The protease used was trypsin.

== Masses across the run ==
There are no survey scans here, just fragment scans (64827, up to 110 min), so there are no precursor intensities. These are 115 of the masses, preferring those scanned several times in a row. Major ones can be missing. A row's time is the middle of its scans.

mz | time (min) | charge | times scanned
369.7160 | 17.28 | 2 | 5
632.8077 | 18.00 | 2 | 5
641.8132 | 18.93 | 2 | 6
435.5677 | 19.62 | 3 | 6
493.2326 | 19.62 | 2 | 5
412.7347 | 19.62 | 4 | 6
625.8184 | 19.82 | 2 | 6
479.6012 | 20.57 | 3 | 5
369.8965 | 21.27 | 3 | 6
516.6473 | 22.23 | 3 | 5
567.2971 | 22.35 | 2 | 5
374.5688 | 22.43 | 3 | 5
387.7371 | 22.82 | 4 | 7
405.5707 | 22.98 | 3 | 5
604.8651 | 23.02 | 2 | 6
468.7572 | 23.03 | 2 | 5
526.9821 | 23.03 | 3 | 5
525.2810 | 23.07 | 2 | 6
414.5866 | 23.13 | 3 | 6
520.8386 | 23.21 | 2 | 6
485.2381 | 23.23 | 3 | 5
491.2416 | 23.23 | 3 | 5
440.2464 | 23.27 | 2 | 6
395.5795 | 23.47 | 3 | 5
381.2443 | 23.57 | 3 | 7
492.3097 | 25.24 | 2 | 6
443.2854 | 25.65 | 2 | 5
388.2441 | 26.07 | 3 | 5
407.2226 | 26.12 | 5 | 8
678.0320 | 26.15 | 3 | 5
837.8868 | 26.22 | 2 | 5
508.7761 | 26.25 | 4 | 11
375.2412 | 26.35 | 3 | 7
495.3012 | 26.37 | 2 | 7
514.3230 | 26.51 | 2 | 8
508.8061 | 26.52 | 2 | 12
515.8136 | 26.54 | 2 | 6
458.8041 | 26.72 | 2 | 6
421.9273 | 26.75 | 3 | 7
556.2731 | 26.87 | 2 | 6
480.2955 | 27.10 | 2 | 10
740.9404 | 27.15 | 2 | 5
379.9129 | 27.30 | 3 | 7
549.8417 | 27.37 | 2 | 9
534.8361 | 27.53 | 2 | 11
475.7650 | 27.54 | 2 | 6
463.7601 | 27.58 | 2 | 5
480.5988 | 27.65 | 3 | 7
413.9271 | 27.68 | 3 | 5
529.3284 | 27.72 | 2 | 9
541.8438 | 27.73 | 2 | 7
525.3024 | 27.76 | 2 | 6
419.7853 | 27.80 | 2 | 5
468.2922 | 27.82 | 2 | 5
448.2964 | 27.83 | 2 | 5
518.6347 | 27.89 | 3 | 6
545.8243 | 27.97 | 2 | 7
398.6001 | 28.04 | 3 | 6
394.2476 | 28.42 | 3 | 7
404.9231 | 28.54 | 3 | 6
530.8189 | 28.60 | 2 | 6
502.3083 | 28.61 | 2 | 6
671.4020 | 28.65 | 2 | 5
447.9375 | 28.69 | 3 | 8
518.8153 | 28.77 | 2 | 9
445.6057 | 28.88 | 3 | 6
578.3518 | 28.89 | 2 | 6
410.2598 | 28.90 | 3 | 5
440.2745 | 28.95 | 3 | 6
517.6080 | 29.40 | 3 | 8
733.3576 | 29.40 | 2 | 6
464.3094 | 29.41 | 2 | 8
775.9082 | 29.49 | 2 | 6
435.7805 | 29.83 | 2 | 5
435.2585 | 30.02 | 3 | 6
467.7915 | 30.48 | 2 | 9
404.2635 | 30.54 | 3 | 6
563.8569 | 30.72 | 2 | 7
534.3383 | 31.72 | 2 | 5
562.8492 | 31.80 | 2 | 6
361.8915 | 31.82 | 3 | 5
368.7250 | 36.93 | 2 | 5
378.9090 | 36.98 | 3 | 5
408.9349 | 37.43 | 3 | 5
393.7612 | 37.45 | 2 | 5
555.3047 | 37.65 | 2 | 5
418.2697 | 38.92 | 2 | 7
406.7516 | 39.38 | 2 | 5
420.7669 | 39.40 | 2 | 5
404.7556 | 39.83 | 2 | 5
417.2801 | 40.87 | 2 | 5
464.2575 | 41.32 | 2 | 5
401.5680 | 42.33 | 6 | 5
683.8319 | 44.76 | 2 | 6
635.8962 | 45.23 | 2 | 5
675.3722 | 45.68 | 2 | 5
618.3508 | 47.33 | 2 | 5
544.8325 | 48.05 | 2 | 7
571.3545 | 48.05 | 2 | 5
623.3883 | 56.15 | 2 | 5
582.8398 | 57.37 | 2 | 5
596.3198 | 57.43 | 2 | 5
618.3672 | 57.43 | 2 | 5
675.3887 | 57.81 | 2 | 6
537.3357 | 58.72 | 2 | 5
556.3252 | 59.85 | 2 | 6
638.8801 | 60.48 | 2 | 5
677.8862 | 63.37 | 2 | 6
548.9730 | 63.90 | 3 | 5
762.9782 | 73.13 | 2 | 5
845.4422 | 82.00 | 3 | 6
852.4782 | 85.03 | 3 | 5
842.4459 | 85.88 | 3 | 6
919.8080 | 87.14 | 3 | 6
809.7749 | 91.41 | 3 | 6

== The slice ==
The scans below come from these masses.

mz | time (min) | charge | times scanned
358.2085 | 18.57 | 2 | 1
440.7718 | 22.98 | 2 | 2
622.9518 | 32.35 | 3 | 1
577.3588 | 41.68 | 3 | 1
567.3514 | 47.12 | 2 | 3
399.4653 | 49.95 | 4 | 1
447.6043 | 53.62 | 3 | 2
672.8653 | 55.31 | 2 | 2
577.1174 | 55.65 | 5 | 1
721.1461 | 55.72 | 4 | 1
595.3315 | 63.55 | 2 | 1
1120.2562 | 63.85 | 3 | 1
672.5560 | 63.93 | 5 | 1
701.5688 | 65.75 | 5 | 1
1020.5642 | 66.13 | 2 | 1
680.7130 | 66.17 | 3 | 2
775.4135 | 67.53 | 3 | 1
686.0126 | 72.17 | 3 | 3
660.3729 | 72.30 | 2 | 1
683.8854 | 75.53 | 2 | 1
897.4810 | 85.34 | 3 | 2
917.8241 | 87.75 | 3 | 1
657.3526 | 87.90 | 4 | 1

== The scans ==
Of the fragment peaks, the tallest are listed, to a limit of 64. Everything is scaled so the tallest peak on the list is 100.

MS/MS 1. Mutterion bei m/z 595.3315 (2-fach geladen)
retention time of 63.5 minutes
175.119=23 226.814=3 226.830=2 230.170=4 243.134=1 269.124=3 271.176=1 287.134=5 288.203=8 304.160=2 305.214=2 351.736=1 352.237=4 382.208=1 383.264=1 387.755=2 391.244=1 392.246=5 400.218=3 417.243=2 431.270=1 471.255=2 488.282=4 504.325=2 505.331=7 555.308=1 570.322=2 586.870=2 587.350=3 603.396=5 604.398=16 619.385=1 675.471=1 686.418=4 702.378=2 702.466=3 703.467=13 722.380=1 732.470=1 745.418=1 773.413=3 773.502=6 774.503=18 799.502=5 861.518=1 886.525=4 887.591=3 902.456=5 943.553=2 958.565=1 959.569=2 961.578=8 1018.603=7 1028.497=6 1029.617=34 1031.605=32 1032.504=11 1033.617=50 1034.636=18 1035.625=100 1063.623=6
Ions assigned: 175.119 -> y(1), 288.203 -> y(2), 417.243 -> y(3), 488.282 -> y(4), 722.380 -> y(6), 555.308 -> b(2), 702.378 -> b(3), 773.413 -> b(4), 902.456 -> b(5), 271.176 -> y(2)-17, 400.218 -> y(3)-17, 471.255 -> y(4)-17, 745.418 -> a(4), 305.214 -> tag ion
First choice: [TMTpro]-YSFAELR (0.90)
Likely co-fragmented peptide: [TMTpro]-SIVVAIER [z=2] - 304.160 -> y(2), 505.331 -> b(2), 587.350 -> y(5), 604.398 -> b(3), 686.418 -> y(6), 703.467 -> b(4), 774.503 -> b(5), 799.502 -> y(7), 887.591 -> b(6)

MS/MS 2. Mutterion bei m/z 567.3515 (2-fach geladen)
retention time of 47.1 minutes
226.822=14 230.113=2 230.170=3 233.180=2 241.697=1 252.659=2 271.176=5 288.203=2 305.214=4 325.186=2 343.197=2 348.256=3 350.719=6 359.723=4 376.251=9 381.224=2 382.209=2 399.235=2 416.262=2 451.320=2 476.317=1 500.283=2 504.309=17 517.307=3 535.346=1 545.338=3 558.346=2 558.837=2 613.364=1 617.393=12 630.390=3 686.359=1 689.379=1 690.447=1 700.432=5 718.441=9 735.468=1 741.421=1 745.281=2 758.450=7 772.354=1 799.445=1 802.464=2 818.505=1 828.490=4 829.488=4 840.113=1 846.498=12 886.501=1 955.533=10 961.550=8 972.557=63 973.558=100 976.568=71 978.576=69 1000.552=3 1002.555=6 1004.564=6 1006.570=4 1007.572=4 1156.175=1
Ions assigned: 288.203 -> y(2), 416.262 -> y(3), 517.307 -> y(4), 630.390 -> y(5), 758.450 -> y(6), 376.251 -> b(1), 504.309 -> b(2), 617.393 -> b(3), 718.441 -> b(4), 846.498 -> b(5), 271.176 -> y(2)-17, 399.235 -> y(3)-17, 500.283 -> y(4)-17, 613.364 -> y(5)-17, 741.421 -> y(6)-17, 700.432 -> b(4)-18, 828.490 -> b(5)-18, 348.256 -> a(1), 476.317 -> a(2), 690.447 -> a(4), 818.505 -> a(5), 558.346 -> parent-18^2, 558.837 -> parent-17^2, 325.186 -> int(QLT-18), 343.197 -> int(QLT), 305.214 -> tag ion, 829.488 -> b(5)-18 isotope
First choice: [TMTpro]-AQLTQIR (0.99)

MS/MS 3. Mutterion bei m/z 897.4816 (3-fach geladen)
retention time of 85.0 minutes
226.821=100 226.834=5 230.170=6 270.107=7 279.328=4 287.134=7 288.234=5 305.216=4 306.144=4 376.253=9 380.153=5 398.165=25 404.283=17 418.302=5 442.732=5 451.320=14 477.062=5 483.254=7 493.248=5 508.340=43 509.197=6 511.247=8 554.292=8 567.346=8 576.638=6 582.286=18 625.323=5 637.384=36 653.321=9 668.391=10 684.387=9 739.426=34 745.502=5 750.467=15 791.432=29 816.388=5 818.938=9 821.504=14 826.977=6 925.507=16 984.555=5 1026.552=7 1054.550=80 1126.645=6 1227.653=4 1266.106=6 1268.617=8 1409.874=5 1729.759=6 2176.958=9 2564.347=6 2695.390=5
Ions assigned: 451.320 -> y(1), 508.340 -> y(2), 637.384 -> y(3), 750.467 -> y(4), 821.504 -> y(5), 984.555 -> y(6), 1126.645 -> y(8), 684.387 -> y(10)^2, 818.938 -> y(13)^2, 404.283 -> b(1), 567.346 -> b(2), 668.391 -> b(3), 739.426 -> b(4), 925.507 -> b(5), 1054.550 -> b(6), 1026.552 -> a(6), 270.107 -> int(PN[Deamidated]G), 306.144 -> int(AAY), 398.165 -> int(PN[Deamidated]GQ), 511.247 -> int(PN[Deamidated]GQL), 582.286 -> int(PN[Deamidated]GQLA), 305.216 -> tag ion
First choice: [TMTpro]-VYTAWEPN[Deamidated]GQLAAYAIEGK[TMTpro] (0.85)

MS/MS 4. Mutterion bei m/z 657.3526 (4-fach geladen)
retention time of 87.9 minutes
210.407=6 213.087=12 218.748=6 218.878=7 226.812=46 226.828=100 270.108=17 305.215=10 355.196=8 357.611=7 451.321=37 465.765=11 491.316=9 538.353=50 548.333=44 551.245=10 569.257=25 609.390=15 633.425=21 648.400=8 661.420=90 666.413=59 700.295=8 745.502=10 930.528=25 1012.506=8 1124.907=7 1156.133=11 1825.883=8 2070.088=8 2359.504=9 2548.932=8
Ions assigned: 451.321 -> y(1), 538.353 -> y(2), 609.390 -> y(3), 666.413 -> y(4), 491.316 -> b(2), 548.333 -> b(3), 661.420 -> b(4), 930.528 -> b(7), 648.400 -> y(4)-18, 633.425 -> a(4), 213.087 -> int(PD), 270.108 -> int(PDG), 569.257 -> int(PDGLAD), 305.215 -> tag ion
First choice: [TMTpro]-SVGLPDGLADMLADSDVGASK[TMTpro] (0.90)

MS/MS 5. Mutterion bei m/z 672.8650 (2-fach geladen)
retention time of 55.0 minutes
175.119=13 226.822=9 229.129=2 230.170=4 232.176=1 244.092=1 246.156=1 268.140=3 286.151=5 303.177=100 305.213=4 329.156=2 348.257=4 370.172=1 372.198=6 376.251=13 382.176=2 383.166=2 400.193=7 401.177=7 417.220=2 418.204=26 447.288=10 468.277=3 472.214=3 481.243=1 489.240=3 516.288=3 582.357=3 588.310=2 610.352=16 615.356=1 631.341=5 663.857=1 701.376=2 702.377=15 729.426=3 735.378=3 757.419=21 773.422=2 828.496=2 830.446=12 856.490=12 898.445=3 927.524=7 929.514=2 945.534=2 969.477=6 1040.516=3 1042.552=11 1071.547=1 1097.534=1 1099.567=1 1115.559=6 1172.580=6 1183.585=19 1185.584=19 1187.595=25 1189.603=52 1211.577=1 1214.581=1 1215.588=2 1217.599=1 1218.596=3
Ions assigned: 175.119 -> y(1), 246.156 -> y(2), 303.177 -> y(3), 418.204 -> y(4), 489.240 -> y(5), 588.310 -> y(6), 735.378 -> y(7), 898.445 -> y(8), 969.477 -> y(9), 376.251 -> b(1), 447.288 -> b(2), 610.352 -> b(3), 757.419 -> b(4), 856.490 -> b(5), 927.524 -> b(6), 1042.552 -> b(7), 1099.567 -> b(8), 229.129 -> y(2)-17, 286.151 -> y(3)-17, 400.193 -> y(4)-18, 401.177 -> y(4)-17, 472.214 -> y(5)-17, 348.257 -> a(1), 582.357 -> a(3), 729.426 -> a(4), 828.496 -> a(5), 663.857 -> parent-18^2, 244.092 -> int(AN[Deamidated]G), 382.176 -> int(AYF), 481.243 -> int(AYFV), 305.213 -> tag ion
First choice: [TMTpro]-AAYFVAN[Deamidated]GAR (0.99)

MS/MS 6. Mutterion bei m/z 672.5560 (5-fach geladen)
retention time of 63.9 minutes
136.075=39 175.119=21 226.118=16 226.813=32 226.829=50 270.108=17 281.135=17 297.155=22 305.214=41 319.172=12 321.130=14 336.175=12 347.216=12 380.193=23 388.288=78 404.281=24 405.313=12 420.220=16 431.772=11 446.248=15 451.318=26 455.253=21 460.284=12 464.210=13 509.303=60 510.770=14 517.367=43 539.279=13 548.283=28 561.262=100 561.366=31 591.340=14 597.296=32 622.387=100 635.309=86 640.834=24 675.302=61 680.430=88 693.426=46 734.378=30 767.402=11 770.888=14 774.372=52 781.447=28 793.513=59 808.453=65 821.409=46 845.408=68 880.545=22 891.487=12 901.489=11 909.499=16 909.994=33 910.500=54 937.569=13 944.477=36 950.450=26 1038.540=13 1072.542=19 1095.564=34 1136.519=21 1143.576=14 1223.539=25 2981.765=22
Ions assigned: 175.119 -> y(1), 464.210 -> y(4), 561.262 -> y(5), 281.135 -> y(5)^2, 675.302 -> y(6), 774.372 -> y(7), 845.408 -> y(8), 944.477 -> y(9), 1072.542 -> y(10), 1143.576 -> y(11), 770.888 -> y(16)^2, 548.283 -> y(24)^5, 509.303 -> b(2), 622.387 -> b(3), 693.426 -> b(4), 808.453 -> b(5), 909.499 -> b(6), 1038.540 -> b(7), 1095.564 -> b(8), 909.994 -> b(11)^2, 891.487 -> b(6)-18, 901.489 -> b(11)-17^2, 226.118 -> int(PAG), 297.155 -> int(PAGA), 561.366 -> int(QK[TMTpro]), 781.447 -> int(GYQK[TMTpro]), 136.075 -> immonium Y, 305.214 -> tag ion, 910.500 -> b(11)^2 isotope
First choice: [TMTpro]-GFIADTEGYQK[TMTpro]PAGATAQVAVNPSSDR (0.99)

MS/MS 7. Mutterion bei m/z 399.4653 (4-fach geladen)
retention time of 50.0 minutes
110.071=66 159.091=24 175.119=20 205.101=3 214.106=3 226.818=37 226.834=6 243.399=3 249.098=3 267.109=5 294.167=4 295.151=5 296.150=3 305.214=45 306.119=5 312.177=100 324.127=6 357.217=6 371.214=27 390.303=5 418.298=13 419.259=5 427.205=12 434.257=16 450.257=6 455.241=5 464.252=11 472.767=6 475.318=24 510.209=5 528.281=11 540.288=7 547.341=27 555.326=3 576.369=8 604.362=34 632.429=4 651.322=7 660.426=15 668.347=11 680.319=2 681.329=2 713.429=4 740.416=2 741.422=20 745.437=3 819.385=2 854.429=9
Ions assigned: 175.119 -> y(1), 312.177 -> y(2), 427.205 -> y(3), 214.106 -> y(3)^2, 540.288 -> y(4), 668.347 -> y(5), 854.429 -> y(6), 418.298 -> b(1), 475.318 -> b(2), 604.362 -> b(3), 741.422 -> b(4), 371.214 -> b(4)^2, 464.252 -> b(5)^2, 528.281 -> b(6)^2, 294.167 -> y(2)-18, 295.151 -> y(2)-17, 205.101 -> y(3)-18^2, 651.322 -> y(5)-17, 390.303 -> a(1), 576.369 -> a(3), 713.429 -> a(4), 249.098 -> int(EH-18), 267.109 -> int(EH), 306.119 -> int(GEH-18), 324.127 -> int(GEH), 510.209 -> int(GEHW), 110.071 -> immonium H, 159.091 -> immonium W, 305.214 -> tag ion
First choice: [TMTpro]-LGEHWQLDHR (0.99)

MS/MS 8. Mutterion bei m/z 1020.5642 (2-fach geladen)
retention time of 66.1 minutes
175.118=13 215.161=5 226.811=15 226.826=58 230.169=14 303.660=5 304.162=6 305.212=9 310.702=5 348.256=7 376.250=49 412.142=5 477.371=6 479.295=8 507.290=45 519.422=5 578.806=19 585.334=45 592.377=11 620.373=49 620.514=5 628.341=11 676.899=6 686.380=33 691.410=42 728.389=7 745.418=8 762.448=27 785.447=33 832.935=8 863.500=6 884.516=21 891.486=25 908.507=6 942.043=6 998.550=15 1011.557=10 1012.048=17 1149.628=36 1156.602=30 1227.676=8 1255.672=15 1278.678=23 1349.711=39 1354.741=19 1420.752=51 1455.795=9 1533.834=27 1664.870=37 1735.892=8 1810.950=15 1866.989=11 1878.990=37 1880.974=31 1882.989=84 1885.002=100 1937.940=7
Ions assigned: 175.118 -> y(1), 304.162 -> y(2), 585.334 -> y(5), 686.380 -> y(6), 785.447 -> y(7), 884.516 -> y(8), 1149.628 -> y(10), 1278.678 -> y(11), 1349.711 -> y(12), 1420.752 -> y(13), 1533.834 -> y(14), 1664.870 -> y(15), 832.935 -> y(15)^2, 376.250 -> b(1), 507.290 -> b(2), 620.373 -> b(3), 691.410 -> b(4), 762.448 -> b(5), 891.486 -> b(6), 1156.602 -> b(8), 578.806 -> b(8)^2, 1255.672 -> b(9), 628.341 -> b(9)^2, 1354.741 -> b(10), 1455.795 -> b(11), 348.256 -> a(1), 479.295 -> a(2), 592.377 -> a(3), 863.500 -> a(6), 1227.676 -> a(9), 1011.557 -> parent-18^2, 1012.048 -> parent-17^2, 305.212 -> tag ion
First choice: [TMTpro]-AMLAAEQHVVTPALER (0.99)

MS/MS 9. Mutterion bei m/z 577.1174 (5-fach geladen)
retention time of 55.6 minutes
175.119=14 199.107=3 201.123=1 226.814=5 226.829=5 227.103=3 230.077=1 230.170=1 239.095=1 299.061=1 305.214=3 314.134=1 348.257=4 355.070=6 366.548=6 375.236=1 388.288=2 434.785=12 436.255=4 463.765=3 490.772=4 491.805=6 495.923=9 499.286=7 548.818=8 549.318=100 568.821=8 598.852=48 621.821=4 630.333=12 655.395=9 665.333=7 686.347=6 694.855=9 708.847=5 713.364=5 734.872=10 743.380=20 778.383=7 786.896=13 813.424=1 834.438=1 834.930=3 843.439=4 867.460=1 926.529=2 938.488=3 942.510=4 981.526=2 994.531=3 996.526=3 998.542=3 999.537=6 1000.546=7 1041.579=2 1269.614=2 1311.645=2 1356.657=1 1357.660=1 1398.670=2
Ions assigned: 175.119 -> y(1), 499.286 -> y(8)^2, 630.333 -> y(10)^2, 694.855 -> y(11)^2, 743.380 -> y(12)^2, 495.923 -> y(12)^3, 786.896 -> y(13)^2, 843.439 -> y(14)^2, 436.255 -> b(1), 434.785 -> b(2)^2, 491.805 -> b(3)^2, 549.318 -> b(4)^2, 598.852 -> b(5)^2, 655.395 -> b(6)^2, 813.424 -> b(16)^3, 490.772 -> y(8)-17^2, 621.821 -> y(10)-17^2, 686.347 -> y(11)-17^2, 734.872 -> y(12)-17^2, 778.383 -> y(13)-17^2, 834.438 -> y(14)-18^2, 834.930 -> y(14)-17^2, 199.107 -> int(PE-28), 201.123 -> int(IS), 227.103 -> int(PE), 230.077 -> int(ND), 314.134 -> int(SPE), 305.214 -> tag ion
First choice: [TMTpro]-MK[TMTpro]NDVISPEFDENGRPLRR (0.99)

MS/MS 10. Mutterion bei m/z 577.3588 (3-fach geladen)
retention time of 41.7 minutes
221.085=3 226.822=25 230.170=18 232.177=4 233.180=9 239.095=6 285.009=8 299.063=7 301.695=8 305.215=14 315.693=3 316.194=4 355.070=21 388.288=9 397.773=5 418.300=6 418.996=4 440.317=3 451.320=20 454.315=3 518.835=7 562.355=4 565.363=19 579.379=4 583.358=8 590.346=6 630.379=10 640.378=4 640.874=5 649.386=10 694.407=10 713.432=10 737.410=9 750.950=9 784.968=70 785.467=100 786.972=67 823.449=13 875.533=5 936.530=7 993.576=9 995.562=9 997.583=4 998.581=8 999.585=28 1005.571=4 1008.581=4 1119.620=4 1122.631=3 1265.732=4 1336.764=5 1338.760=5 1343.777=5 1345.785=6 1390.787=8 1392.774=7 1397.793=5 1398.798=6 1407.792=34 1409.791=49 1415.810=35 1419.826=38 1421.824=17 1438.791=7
Ions assigned: 451.320 -> y(1), 565.363 -> y(2), 694.407 -> y(3), 823.449 -> y(4), 936.530 -> y(5), 397.773 -> b(2)^2, 454.315 -> b(3)^2, 518.835 -> b(4)^2, 583.358 -> b(5)^2, 640.378 -> b(6)^2, 305.215 -> tag ion
First choice: [TMTpro]-GK[TMTpro]IEENK[TMTpro] (0.90)

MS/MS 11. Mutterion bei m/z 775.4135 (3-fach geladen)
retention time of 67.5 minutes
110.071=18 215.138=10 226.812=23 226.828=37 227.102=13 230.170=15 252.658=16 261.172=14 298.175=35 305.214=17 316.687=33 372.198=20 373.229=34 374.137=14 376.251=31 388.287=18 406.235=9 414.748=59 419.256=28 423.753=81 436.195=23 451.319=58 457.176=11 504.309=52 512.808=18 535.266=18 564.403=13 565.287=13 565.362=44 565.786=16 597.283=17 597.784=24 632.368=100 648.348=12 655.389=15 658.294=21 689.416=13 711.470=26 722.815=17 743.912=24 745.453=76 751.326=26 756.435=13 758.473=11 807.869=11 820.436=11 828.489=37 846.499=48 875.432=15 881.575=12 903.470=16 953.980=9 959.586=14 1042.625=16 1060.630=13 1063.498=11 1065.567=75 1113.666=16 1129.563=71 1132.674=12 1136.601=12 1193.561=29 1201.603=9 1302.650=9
Ions assigned: 436.195 -> y(4), 535.266 -> y(5), 648.348 -> y(6), 820.436 -> y(8), 1193.561 -> y(11), 597.283 -> y(11)^2, 376.251 -> b(1), 504.309 -> b(2), 632.368 -> b(3), 745.453 -> b(4), 846.499 -> b(5), 959.586 -> b(6), 1060.630 -> b(7), 372.198 -> y(4)-64, 655.389 -> y(7)-64, 756.435 -> y(8)-64, 903.470 -> y(9)-64, 1129.563 -> y(11)-64, 565.287 -> y(11)-64^2, 828.489 -> b(5)-18, 1042.625 -> b(7)-18, 1113.666 -> b(8)-18, 374.137 -> int(PEM[Oxidation]), 305.214 -> tag ion, 565.786 -> y(11)-64^2 isotope, 597.784 -> y(11)^2 isotope
First choice: [TMTpro]-AQQLTLTAPEM[Oxidation]TALVGGM[Oxidation]R (0.99)

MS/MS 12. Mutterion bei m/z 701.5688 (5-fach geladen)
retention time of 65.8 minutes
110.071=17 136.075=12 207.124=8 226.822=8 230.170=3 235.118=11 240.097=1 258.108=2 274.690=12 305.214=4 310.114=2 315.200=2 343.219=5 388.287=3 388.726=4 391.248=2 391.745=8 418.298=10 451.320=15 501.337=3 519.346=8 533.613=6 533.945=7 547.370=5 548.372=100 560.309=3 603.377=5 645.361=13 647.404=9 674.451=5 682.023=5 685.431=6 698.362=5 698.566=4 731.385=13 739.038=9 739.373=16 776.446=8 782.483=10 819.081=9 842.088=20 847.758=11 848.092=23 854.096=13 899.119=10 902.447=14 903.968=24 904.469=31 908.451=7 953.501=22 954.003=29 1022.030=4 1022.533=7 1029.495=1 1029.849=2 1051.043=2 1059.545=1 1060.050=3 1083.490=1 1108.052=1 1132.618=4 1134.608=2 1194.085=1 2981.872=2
Ions assigned: 451.320 -> y(1), 548.372 -> y(2), 274.690 -> y(2)^2, 685.431 -> y(3), 343.219 -> y(3)^2, 782.483 -> y(4), 391.745 -> y(4)^2, 560.309 -> y(7)^2, 645.361 -> y(9)^2, 731.385 -> y(11)^2, 533.613 -> y(12)^3, 418.298 -> b(1), 519.346 -> b(2), 647.404 -> b(3), 776.446 -> b(4), 1132.618 -> b(7), 903.968 -> b(12)^2, 953.501 -> b(13)^2, 1022.030 -> b(14)^2, 1108.052 -> b(16)^2, 739.038 -> b(16)^3, 501.337 -> b(2)-18, 207.124 -> int(PH-28), 235.118 -> int(PH), 240.097 -> int(QE-18), 258.108 -> int(QE), 310.114 -> int(HGN[Deamidated]), 110.071 -> immonium H, 136.075 -> immonium Y, 305.214 -> tag ion, 533.945 -> y(12)^3 isotope, 739.373 -> b(16)^3 isotope, 904.469 -> b(12)^2 isotope, 954.003 -> b(13)^2 isotope, 1022.533 -> b(14)^2 isotope
First choice: [TMTpro]-LTQEQLDNFRQEVHGN[Deamidated]GLSSYPHPK[TMTpro] (0.98)

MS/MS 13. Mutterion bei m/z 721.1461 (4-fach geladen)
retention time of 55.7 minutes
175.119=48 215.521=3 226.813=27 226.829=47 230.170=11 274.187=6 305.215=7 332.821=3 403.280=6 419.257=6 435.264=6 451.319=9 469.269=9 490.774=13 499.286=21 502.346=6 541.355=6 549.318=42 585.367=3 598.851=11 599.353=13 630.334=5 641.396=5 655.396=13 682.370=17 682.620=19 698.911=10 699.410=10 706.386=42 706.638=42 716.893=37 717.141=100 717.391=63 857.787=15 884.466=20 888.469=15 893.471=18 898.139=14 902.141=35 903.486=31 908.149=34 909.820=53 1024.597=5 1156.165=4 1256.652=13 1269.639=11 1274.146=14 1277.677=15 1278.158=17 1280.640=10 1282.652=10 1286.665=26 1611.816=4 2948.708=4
The same neutral mass as scan 9, in a different charge state and at about the same time. Shared peaks include that scan's b(4)^2, b(5)^2, b(6)^2, y(1), y(8)^2 and y(10)^2.
Ions assigned: 175.119 -> y(1), 541.355 -> y(4), 499.286 -> y(8)^2, 630.334 -> y(10)^2, 549.318 -> b(4)^2, 598.851 -> b(5)^2, 655.396 -> b(6)^2, 698.911 -> b(7)^2, 490.774 -> y(8)-17^2, 884.466 -> y(15)-17^2, 716.893 -> parent-17^4, 305.215 -> tag ion, 599.353 -> b(5)^2 isotope, 699.410 -> b(7)^2 isotope, 717.141 -> parent-17^4 isotope, 717.391 -> parent-17^4 2nd isotope
First choice: [TMTpro]-MK[TMTpro]NDVISPEFDENGRPLRR (0.90)

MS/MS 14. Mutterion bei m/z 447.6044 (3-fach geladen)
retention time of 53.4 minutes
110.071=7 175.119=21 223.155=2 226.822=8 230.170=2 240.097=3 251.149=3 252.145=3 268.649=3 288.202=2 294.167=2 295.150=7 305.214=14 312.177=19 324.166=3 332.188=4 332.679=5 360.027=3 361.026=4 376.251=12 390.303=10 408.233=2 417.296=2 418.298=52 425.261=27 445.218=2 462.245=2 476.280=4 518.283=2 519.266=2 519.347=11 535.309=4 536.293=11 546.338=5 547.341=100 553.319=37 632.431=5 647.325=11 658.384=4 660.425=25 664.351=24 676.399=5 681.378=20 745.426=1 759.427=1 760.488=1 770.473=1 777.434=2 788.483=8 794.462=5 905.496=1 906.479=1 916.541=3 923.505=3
Ions assigned: 175.119 -> y(1), 312.177 -> y(2), 425.261 -> y(3), 553.319 -> y(4), 681.378 -> y(5), 794.462 -> y(6), 923.505 -> y(7), 418.298 -> b(1), 547.341 -> b(2), 660.425 -> b(3), 788.483 -> b(4), 916.541 -> b(5), 294.167 -> y(2)-18, 295.150 -> y(2)-17, 408.233 -> y(3)-17, 535.309 -> y(4)-18, 536.293 -> y(4)-17, 268.649 -> y(4)-17^2, 664.351 -> y(5)-17, 332.679 -> y(5)-17^2, 777.434 -> y(6)-17, 905.496 -> y(7)-18, 906.479 -> y(7)-17, 770.473 -> b(4)-18, 390.303 -> a(1), 519.347 -> a(2), 632.431 -> a(3), 760.488 -> a(4), 223.155 -> int(LH-28), 251.149 -> int(LH), 110.071 -> immonium H, 305.214 -> tag ion
First choice: [TMTpro]-LELQQLHR (0.99)

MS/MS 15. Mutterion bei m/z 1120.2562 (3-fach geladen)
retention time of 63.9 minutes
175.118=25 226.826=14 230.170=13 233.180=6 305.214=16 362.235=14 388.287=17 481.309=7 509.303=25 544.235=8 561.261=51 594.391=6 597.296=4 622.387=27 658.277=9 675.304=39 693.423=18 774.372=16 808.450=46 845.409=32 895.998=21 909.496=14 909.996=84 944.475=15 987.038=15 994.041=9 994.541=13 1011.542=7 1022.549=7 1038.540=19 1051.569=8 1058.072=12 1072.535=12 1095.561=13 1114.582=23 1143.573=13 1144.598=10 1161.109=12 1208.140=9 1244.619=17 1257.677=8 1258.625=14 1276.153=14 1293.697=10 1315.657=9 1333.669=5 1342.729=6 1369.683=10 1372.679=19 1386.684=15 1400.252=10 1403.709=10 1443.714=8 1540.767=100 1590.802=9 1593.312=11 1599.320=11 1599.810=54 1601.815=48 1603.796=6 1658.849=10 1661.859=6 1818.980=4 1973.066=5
Same neutral mass as scan 6, at another charge and at about the same time. Shared peaks include scan 6's y(1), y(5), y(6), y(7), y(8), y(9), y(10) and y(11).
Ions assigned: 175.118 -> y(1), 561.261 -> y(5), 675.304 -> y(6), 774.372 -> y(7), 845.409 -> y(8), 944.475 -> y(9), 1072.535 -> y(10), 1143.573 -> y(11), 1244.619 -> y(12), 1315.657 -> y(13), 1372.679 -> y(14), 1443.714 -> y(15), 1540.767 -> y(16), 1973.066 -> y(17), 987.038 -> y(17)^2, 1161.109 -> y(20)^2, 1276.153 -> y(22)^2, 1333.669 -> y(23)^2, 362.235 -> b(1), 509.303 -> b(2), 622.387 -> b(3), 693.423 -> b(4), 808.450 -> b(5), 909.496 -> b(6), 1038.540 -> b(7), 1095.561 -> b(8), 1258.625 -> b(9), 1386.684 -> b(10), 1818.980 -> b(11), 909.996 -> b(11)^2, 994.041 -> b(13)^2, 1022.549 -> b(14)^2, 1058.072 -> b(15)^2, 1208.140 -> b(18)^2, 1257.677 -> b(19)^2, 1342.729 -> b(21)^2, 544.235 -> y(5)-17, 658.277 -> y(6)-17, 481.309 -> a(2), 594.391 -> a(3), 1114.582 -> parent-17^3, 305.214 -> tag ion, 994.541 -> b(13)^2 isotope
First choice: [TMTpro]-GFIADTEGYQK[TMTpro]PAGATAQVAVNPSSDR (0.99)

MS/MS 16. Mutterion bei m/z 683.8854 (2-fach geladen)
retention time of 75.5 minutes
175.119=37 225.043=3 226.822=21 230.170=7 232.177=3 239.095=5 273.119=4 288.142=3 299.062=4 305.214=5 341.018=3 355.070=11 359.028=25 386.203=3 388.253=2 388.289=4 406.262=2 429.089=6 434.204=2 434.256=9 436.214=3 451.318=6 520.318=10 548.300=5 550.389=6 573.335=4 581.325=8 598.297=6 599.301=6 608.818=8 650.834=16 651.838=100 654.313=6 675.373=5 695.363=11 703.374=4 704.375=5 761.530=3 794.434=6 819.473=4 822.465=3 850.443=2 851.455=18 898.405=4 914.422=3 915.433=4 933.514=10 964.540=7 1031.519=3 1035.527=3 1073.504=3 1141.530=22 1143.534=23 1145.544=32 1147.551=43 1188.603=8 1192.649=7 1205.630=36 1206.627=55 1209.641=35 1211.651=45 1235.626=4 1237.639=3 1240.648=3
Ions assigned: 175.119 -> y(1), 573.335 -> y(5), 819.473 -> y(7), 933.514 -> y(8), 434.256 -> b(1), 548.300 -> b(2), 695.363 -> b(3), 794.434 -> b(4), 851.455 -> b(5), 964.540 -> b(6), 1192.649 -> b(8), 273.119 -> y(2)-17, 386.203 -> y(3)-17, 406.262 -> a(1), 675.373 -> parent-17^2, 305.214 -> tag ion
First choice: [TMTpro]-ENFVGLLDR (0.99)

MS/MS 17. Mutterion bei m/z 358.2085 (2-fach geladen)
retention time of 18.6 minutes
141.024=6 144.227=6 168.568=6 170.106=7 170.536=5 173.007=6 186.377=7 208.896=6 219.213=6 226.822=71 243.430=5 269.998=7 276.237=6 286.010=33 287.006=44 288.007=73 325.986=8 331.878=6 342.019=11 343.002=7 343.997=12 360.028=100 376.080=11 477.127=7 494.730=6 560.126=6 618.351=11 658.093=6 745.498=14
Ions assigned: no assignments
First choice: unknown

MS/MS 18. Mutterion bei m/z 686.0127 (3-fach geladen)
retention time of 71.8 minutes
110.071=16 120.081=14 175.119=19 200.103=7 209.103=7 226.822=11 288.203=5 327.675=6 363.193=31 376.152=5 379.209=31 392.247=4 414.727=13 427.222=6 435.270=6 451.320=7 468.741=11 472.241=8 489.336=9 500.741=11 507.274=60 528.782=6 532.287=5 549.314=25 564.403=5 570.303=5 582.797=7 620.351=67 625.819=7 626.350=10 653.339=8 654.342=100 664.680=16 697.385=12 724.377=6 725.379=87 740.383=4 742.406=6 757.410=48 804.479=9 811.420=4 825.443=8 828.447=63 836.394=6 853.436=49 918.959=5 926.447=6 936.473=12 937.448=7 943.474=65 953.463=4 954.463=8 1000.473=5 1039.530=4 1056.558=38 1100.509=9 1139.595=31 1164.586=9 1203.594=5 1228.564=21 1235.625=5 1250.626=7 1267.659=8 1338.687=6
Ions assigned: 175.119 -> y(1), 288.203 -> y(2), 435.270 -> y(3), 549.314 -> y(4), 620.351 -> y(5), 757.410 -> y(6), 379.209 -> y(6)^2, 828.447 -> y(7), 414.727 -> y(7)^2, 943.474 -> y(8), 472.241 -> y(8)^2, 1056.558 -> y(9), 528.782 -> y(9)^2, 1203.594 -> y(10), 392.247 -> b(1), 507.274 -> b(2), 654.342 -> b(3), 725.379 -> b(4), 853.436 -> b(5), 1000.473 -> b(6), 532.287 -> y(4)-17, 740.383 -> y(6)-17, 811.420 -> y(7)-17, 926.447 -> y(8)-17, 1039.530 -> y(9)-17, 1139.595 -> y(10)-64, 1267.659 -> y(11)-64, 1338.687 -> y(12)-64, 936.473 -> b(6)-64, 1164.586 -> b(8)-64, 1235.625 -> b(9)-64, 626.350 -> a(3), 697.385 -> a(4), 825.443 -> a(5), 664.680 -> parent-64^3, 200.103 -> int(AQ), 209.103 -> int(AH), 376.152 -> int(M[Oxidation]LD), 110.071 -> immonium H, 120.081 -> immonium F
First choice: [TMTpro]-SDFAQM[Oxidation]LDAHANFLR (0.99)

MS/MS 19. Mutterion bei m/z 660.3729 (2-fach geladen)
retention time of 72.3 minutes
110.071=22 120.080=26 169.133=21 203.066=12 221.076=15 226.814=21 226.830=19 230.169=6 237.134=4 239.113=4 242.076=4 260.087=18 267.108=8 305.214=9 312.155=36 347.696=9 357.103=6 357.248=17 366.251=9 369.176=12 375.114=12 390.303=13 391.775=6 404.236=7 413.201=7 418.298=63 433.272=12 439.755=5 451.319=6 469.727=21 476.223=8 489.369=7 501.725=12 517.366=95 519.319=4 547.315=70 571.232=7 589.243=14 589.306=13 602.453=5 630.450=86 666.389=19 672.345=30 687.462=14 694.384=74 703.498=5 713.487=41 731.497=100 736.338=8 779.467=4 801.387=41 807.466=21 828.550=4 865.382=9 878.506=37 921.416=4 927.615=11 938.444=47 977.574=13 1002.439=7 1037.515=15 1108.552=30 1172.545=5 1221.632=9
Ions assigned: 221.076 -> y(2), 589.243 -> y(6), 418.298 -> b(1), 517.366 -> b(2), 630.450 -> b(3), 731.497 -> b(4), 828.550 -> b(5), 927.615 -> b(6), 203.066 -> y(2)-18, 260.087 -> y(3)-18, 375.114 -> y(4)-18, 571.232 -> y(6)-18, 713.487 -> b(4)-18, 390.303 -> a(1), 489.369 -> a(2), 602.453 -> a(3), 703.498 -> a(4), 312.155 -> int(PVD), 369.176 -> int(PVDG), 413.201 -> int(TPVD), 305.214 -> tag ion
First choice: [TMTpro]-LVITPVDGSD (0.99)

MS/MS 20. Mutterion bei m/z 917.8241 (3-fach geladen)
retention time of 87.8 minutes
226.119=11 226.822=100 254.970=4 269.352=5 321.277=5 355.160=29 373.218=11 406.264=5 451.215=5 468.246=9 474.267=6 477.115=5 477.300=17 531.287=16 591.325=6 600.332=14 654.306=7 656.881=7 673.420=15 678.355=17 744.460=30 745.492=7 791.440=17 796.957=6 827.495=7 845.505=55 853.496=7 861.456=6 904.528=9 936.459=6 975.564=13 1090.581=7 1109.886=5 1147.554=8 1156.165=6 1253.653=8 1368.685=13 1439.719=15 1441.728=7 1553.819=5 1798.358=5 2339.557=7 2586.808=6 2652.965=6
Ions assigned: 373.218 -> y(3), 474.267 -> y(4), 531.287 -> y(5), 678.355 -> y(6), 791.440 -> y(7), 904.528 -> y(8), 975.564 -> y(9), 1090.581 -> y(10), 1253.653 -> y(11), 1368.685 -> y(12), 1439.719 -> y(13), 406.264 -> b(1), 477.300 -> b(2), 673.420 -> b(4), 744.460 -> b(5), 845.505 -> b(6), 827.495 -> b(6)-18, 226.119 -> int(PQ), 355.160 -> int(PQE), 468.246 -> int(PQEL), 654.306 -> int(PQELAD)
First choice: [TMTpro]-TAPVATPQELADYDAIIFGTPTR (0.99)

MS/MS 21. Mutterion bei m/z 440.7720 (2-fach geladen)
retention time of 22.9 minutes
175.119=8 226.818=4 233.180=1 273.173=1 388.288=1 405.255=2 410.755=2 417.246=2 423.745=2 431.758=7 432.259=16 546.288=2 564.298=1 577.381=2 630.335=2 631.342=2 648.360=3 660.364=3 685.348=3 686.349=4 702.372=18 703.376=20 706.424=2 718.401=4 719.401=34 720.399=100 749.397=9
Ions assigned: no assignments
First choice: not identified

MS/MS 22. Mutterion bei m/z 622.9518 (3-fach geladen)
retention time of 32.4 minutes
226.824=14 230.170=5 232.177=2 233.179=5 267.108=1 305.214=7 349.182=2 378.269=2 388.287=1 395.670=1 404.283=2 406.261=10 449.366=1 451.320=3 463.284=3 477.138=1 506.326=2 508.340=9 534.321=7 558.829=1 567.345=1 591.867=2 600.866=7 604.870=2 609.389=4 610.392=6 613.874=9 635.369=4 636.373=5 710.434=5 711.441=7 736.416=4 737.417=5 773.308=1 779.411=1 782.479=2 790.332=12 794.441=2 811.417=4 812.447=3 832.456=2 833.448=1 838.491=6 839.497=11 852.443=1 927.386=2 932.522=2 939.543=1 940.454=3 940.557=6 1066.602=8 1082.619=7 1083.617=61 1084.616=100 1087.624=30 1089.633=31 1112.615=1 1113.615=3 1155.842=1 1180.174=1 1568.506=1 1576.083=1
Ions assigned: 349.182 -> y(3), 790.332 -> y(7), 395.670 -> y(7)^2, 927.386 -> y(8), 404.283 -> b(1), 567.345 -> b(2), 811.417 -> b(4), 940.454 -> b(5), 773.308 -> y(7)-17, 305.214 -> tag ion
First choice: [TMTpro]-VYEDEHPNDDSSR (0.90)
Likely co-fragmented peptide: [TMTpro]-TGATTGK[TMTpro] [z=2] - 451.320 -> y(1), 463.284 -> b(2), 508.340 -> y(2), 534.321 -> b(3), 609.389 -> y(3), 635.369 -> b(4), 710.434 -> y(4), 736.416 -> b(5), 838.491 -> y(6)

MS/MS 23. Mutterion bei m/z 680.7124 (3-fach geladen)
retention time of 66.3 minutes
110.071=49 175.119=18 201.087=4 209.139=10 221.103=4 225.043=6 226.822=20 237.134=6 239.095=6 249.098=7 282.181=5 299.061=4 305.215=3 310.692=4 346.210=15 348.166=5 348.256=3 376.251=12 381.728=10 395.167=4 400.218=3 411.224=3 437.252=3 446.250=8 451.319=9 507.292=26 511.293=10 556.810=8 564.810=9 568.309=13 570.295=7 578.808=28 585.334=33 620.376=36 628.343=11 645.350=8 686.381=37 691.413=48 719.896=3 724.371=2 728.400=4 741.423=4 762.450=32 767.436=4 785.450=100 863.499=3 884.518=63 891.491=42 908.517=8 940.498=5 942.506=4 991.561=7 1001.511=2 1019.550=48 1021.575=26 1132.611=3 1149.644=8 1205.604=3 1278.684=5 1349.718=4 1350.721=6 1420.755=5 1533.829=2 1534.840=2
Same neutral mass as scan 8, in a different charge state and at about the same time. Shared peaks include scan 8's y(6), y(7), y(8), y(10), y(11), y(12), y(13) and y(14).
Ions assigned: 175.119 -> y(1), 585.334 -> y(5), 686.381 -> y(6), 785.450 -> y(7), 884.518 -> y(8), 1021.575 -> y(9), 511.293 -> y(9)^2, 1149.644 -> y(10), 1278.684 -> y(11), 1349.718 -> y(12), 1420.755 -> y(13), 1533.829 -> y(14), 376.251 -> b(1), 507.292 -> b(2), 620.376 -> b(3), 691.413 -> b(4), 762.450 -> b(5), 891.491 -> b(6), 1019.550 -> b(7), 578.808 -> b(8)^2, 628.343 -> b(9)^2, 728.400 -> b(11)^2, 400.218 -> y(3)-17, 568.309 -> y(5)-17, 1132.611 -> y(10)-17, 570.295 -> b(8)-17^2, 1534.840 -> b(12)-18, 348.256 -> a(1), 863.499 -> a(6), 991.561 -> a(7), 201.087 -> int(AE), 209.139 -> int(HV-28), 237.134 -> int(HV), 282.181 -> int(PAL), 395.167 -> int(EQH), 411.224 -> int(PALE), 437.252 -> int(HVVT), 110.071 -> immonium H, 305.215 -> tag ion, 1350.721 -> y(12) isotope
First choice: [TMTpro]-AMLAAEQHVVTPALER (0.99)

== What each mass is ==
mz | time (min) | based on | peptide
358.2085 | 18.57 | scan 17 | unknown
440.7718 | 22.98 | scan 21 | unknown
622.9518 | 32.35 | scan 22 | [TMTpro]-VYEDEHPNDDSSR
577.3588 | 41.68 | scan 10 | [TMTpro]-GK[TMTpro]IEENK[TMTpro]
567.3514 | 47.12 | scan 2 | [TMTpro]-AQLTQIR
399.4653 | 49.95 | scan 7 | [TMTpro]-LGEHWQLDHR
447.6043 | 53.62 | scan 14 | [TMTpro]-LELQQLHR
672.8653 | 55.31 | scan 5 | [TMTpro]-AAYFVAN[Deamidated]GAR
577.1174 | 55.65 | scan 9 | [TMTpro]-MK[TMTpro]NDVISPEFDENGRPLRR
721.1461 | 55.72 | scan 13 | [TMTpro]-MK[TMTpro]NDVISPEFDENGRPLRR
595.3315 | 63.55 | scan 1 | [TMTpro]-YSFAELR
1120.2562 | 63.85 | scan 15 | [TMTpro]-GFIADTEGYQK[TMTpro]PAGATAQVAVNPSSDR
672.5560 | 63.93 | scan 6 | [TMTpro]-GFIADTEGYQK[TMTpro]PAGATAQVAVNPSSDR
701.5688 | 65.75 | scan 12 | [TMTpro]-LTQEQLDNFRQEVHGN[Deamidated]GLSSYPHPK[TMTpro]
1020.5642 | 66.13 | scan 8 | [TMTpro]-AMLAAEQHVVTPALER
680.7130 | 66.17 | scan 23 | [TMTpro]-AMLAAEQHVVTPALER
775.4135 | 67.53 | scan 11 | [TMTpro]-AQQLTLTAPEM[Oxidation]TALVGGM[Oxidation]R
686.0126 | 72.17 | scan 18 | [TMTpro]-SDFAQM[Oxidation]LDAHANFLR
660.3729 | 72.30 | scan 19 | [TMTpro]-LVITPVDGSD
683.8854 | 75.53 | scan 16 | [TMTpro]-ENFVGLLDR
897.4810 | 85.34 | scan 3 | [TMTpro]-VYTAWEPN[Deamidated]GQLAAYAIEGK[TMTpro]
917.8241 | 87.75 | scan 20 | [TMTpro]-TAPVATPQELADYDAIIFGTPTR
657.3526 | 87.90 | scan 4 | [TMTpro]-SVGLPDGLADMLADSDVGASK[TMTpro]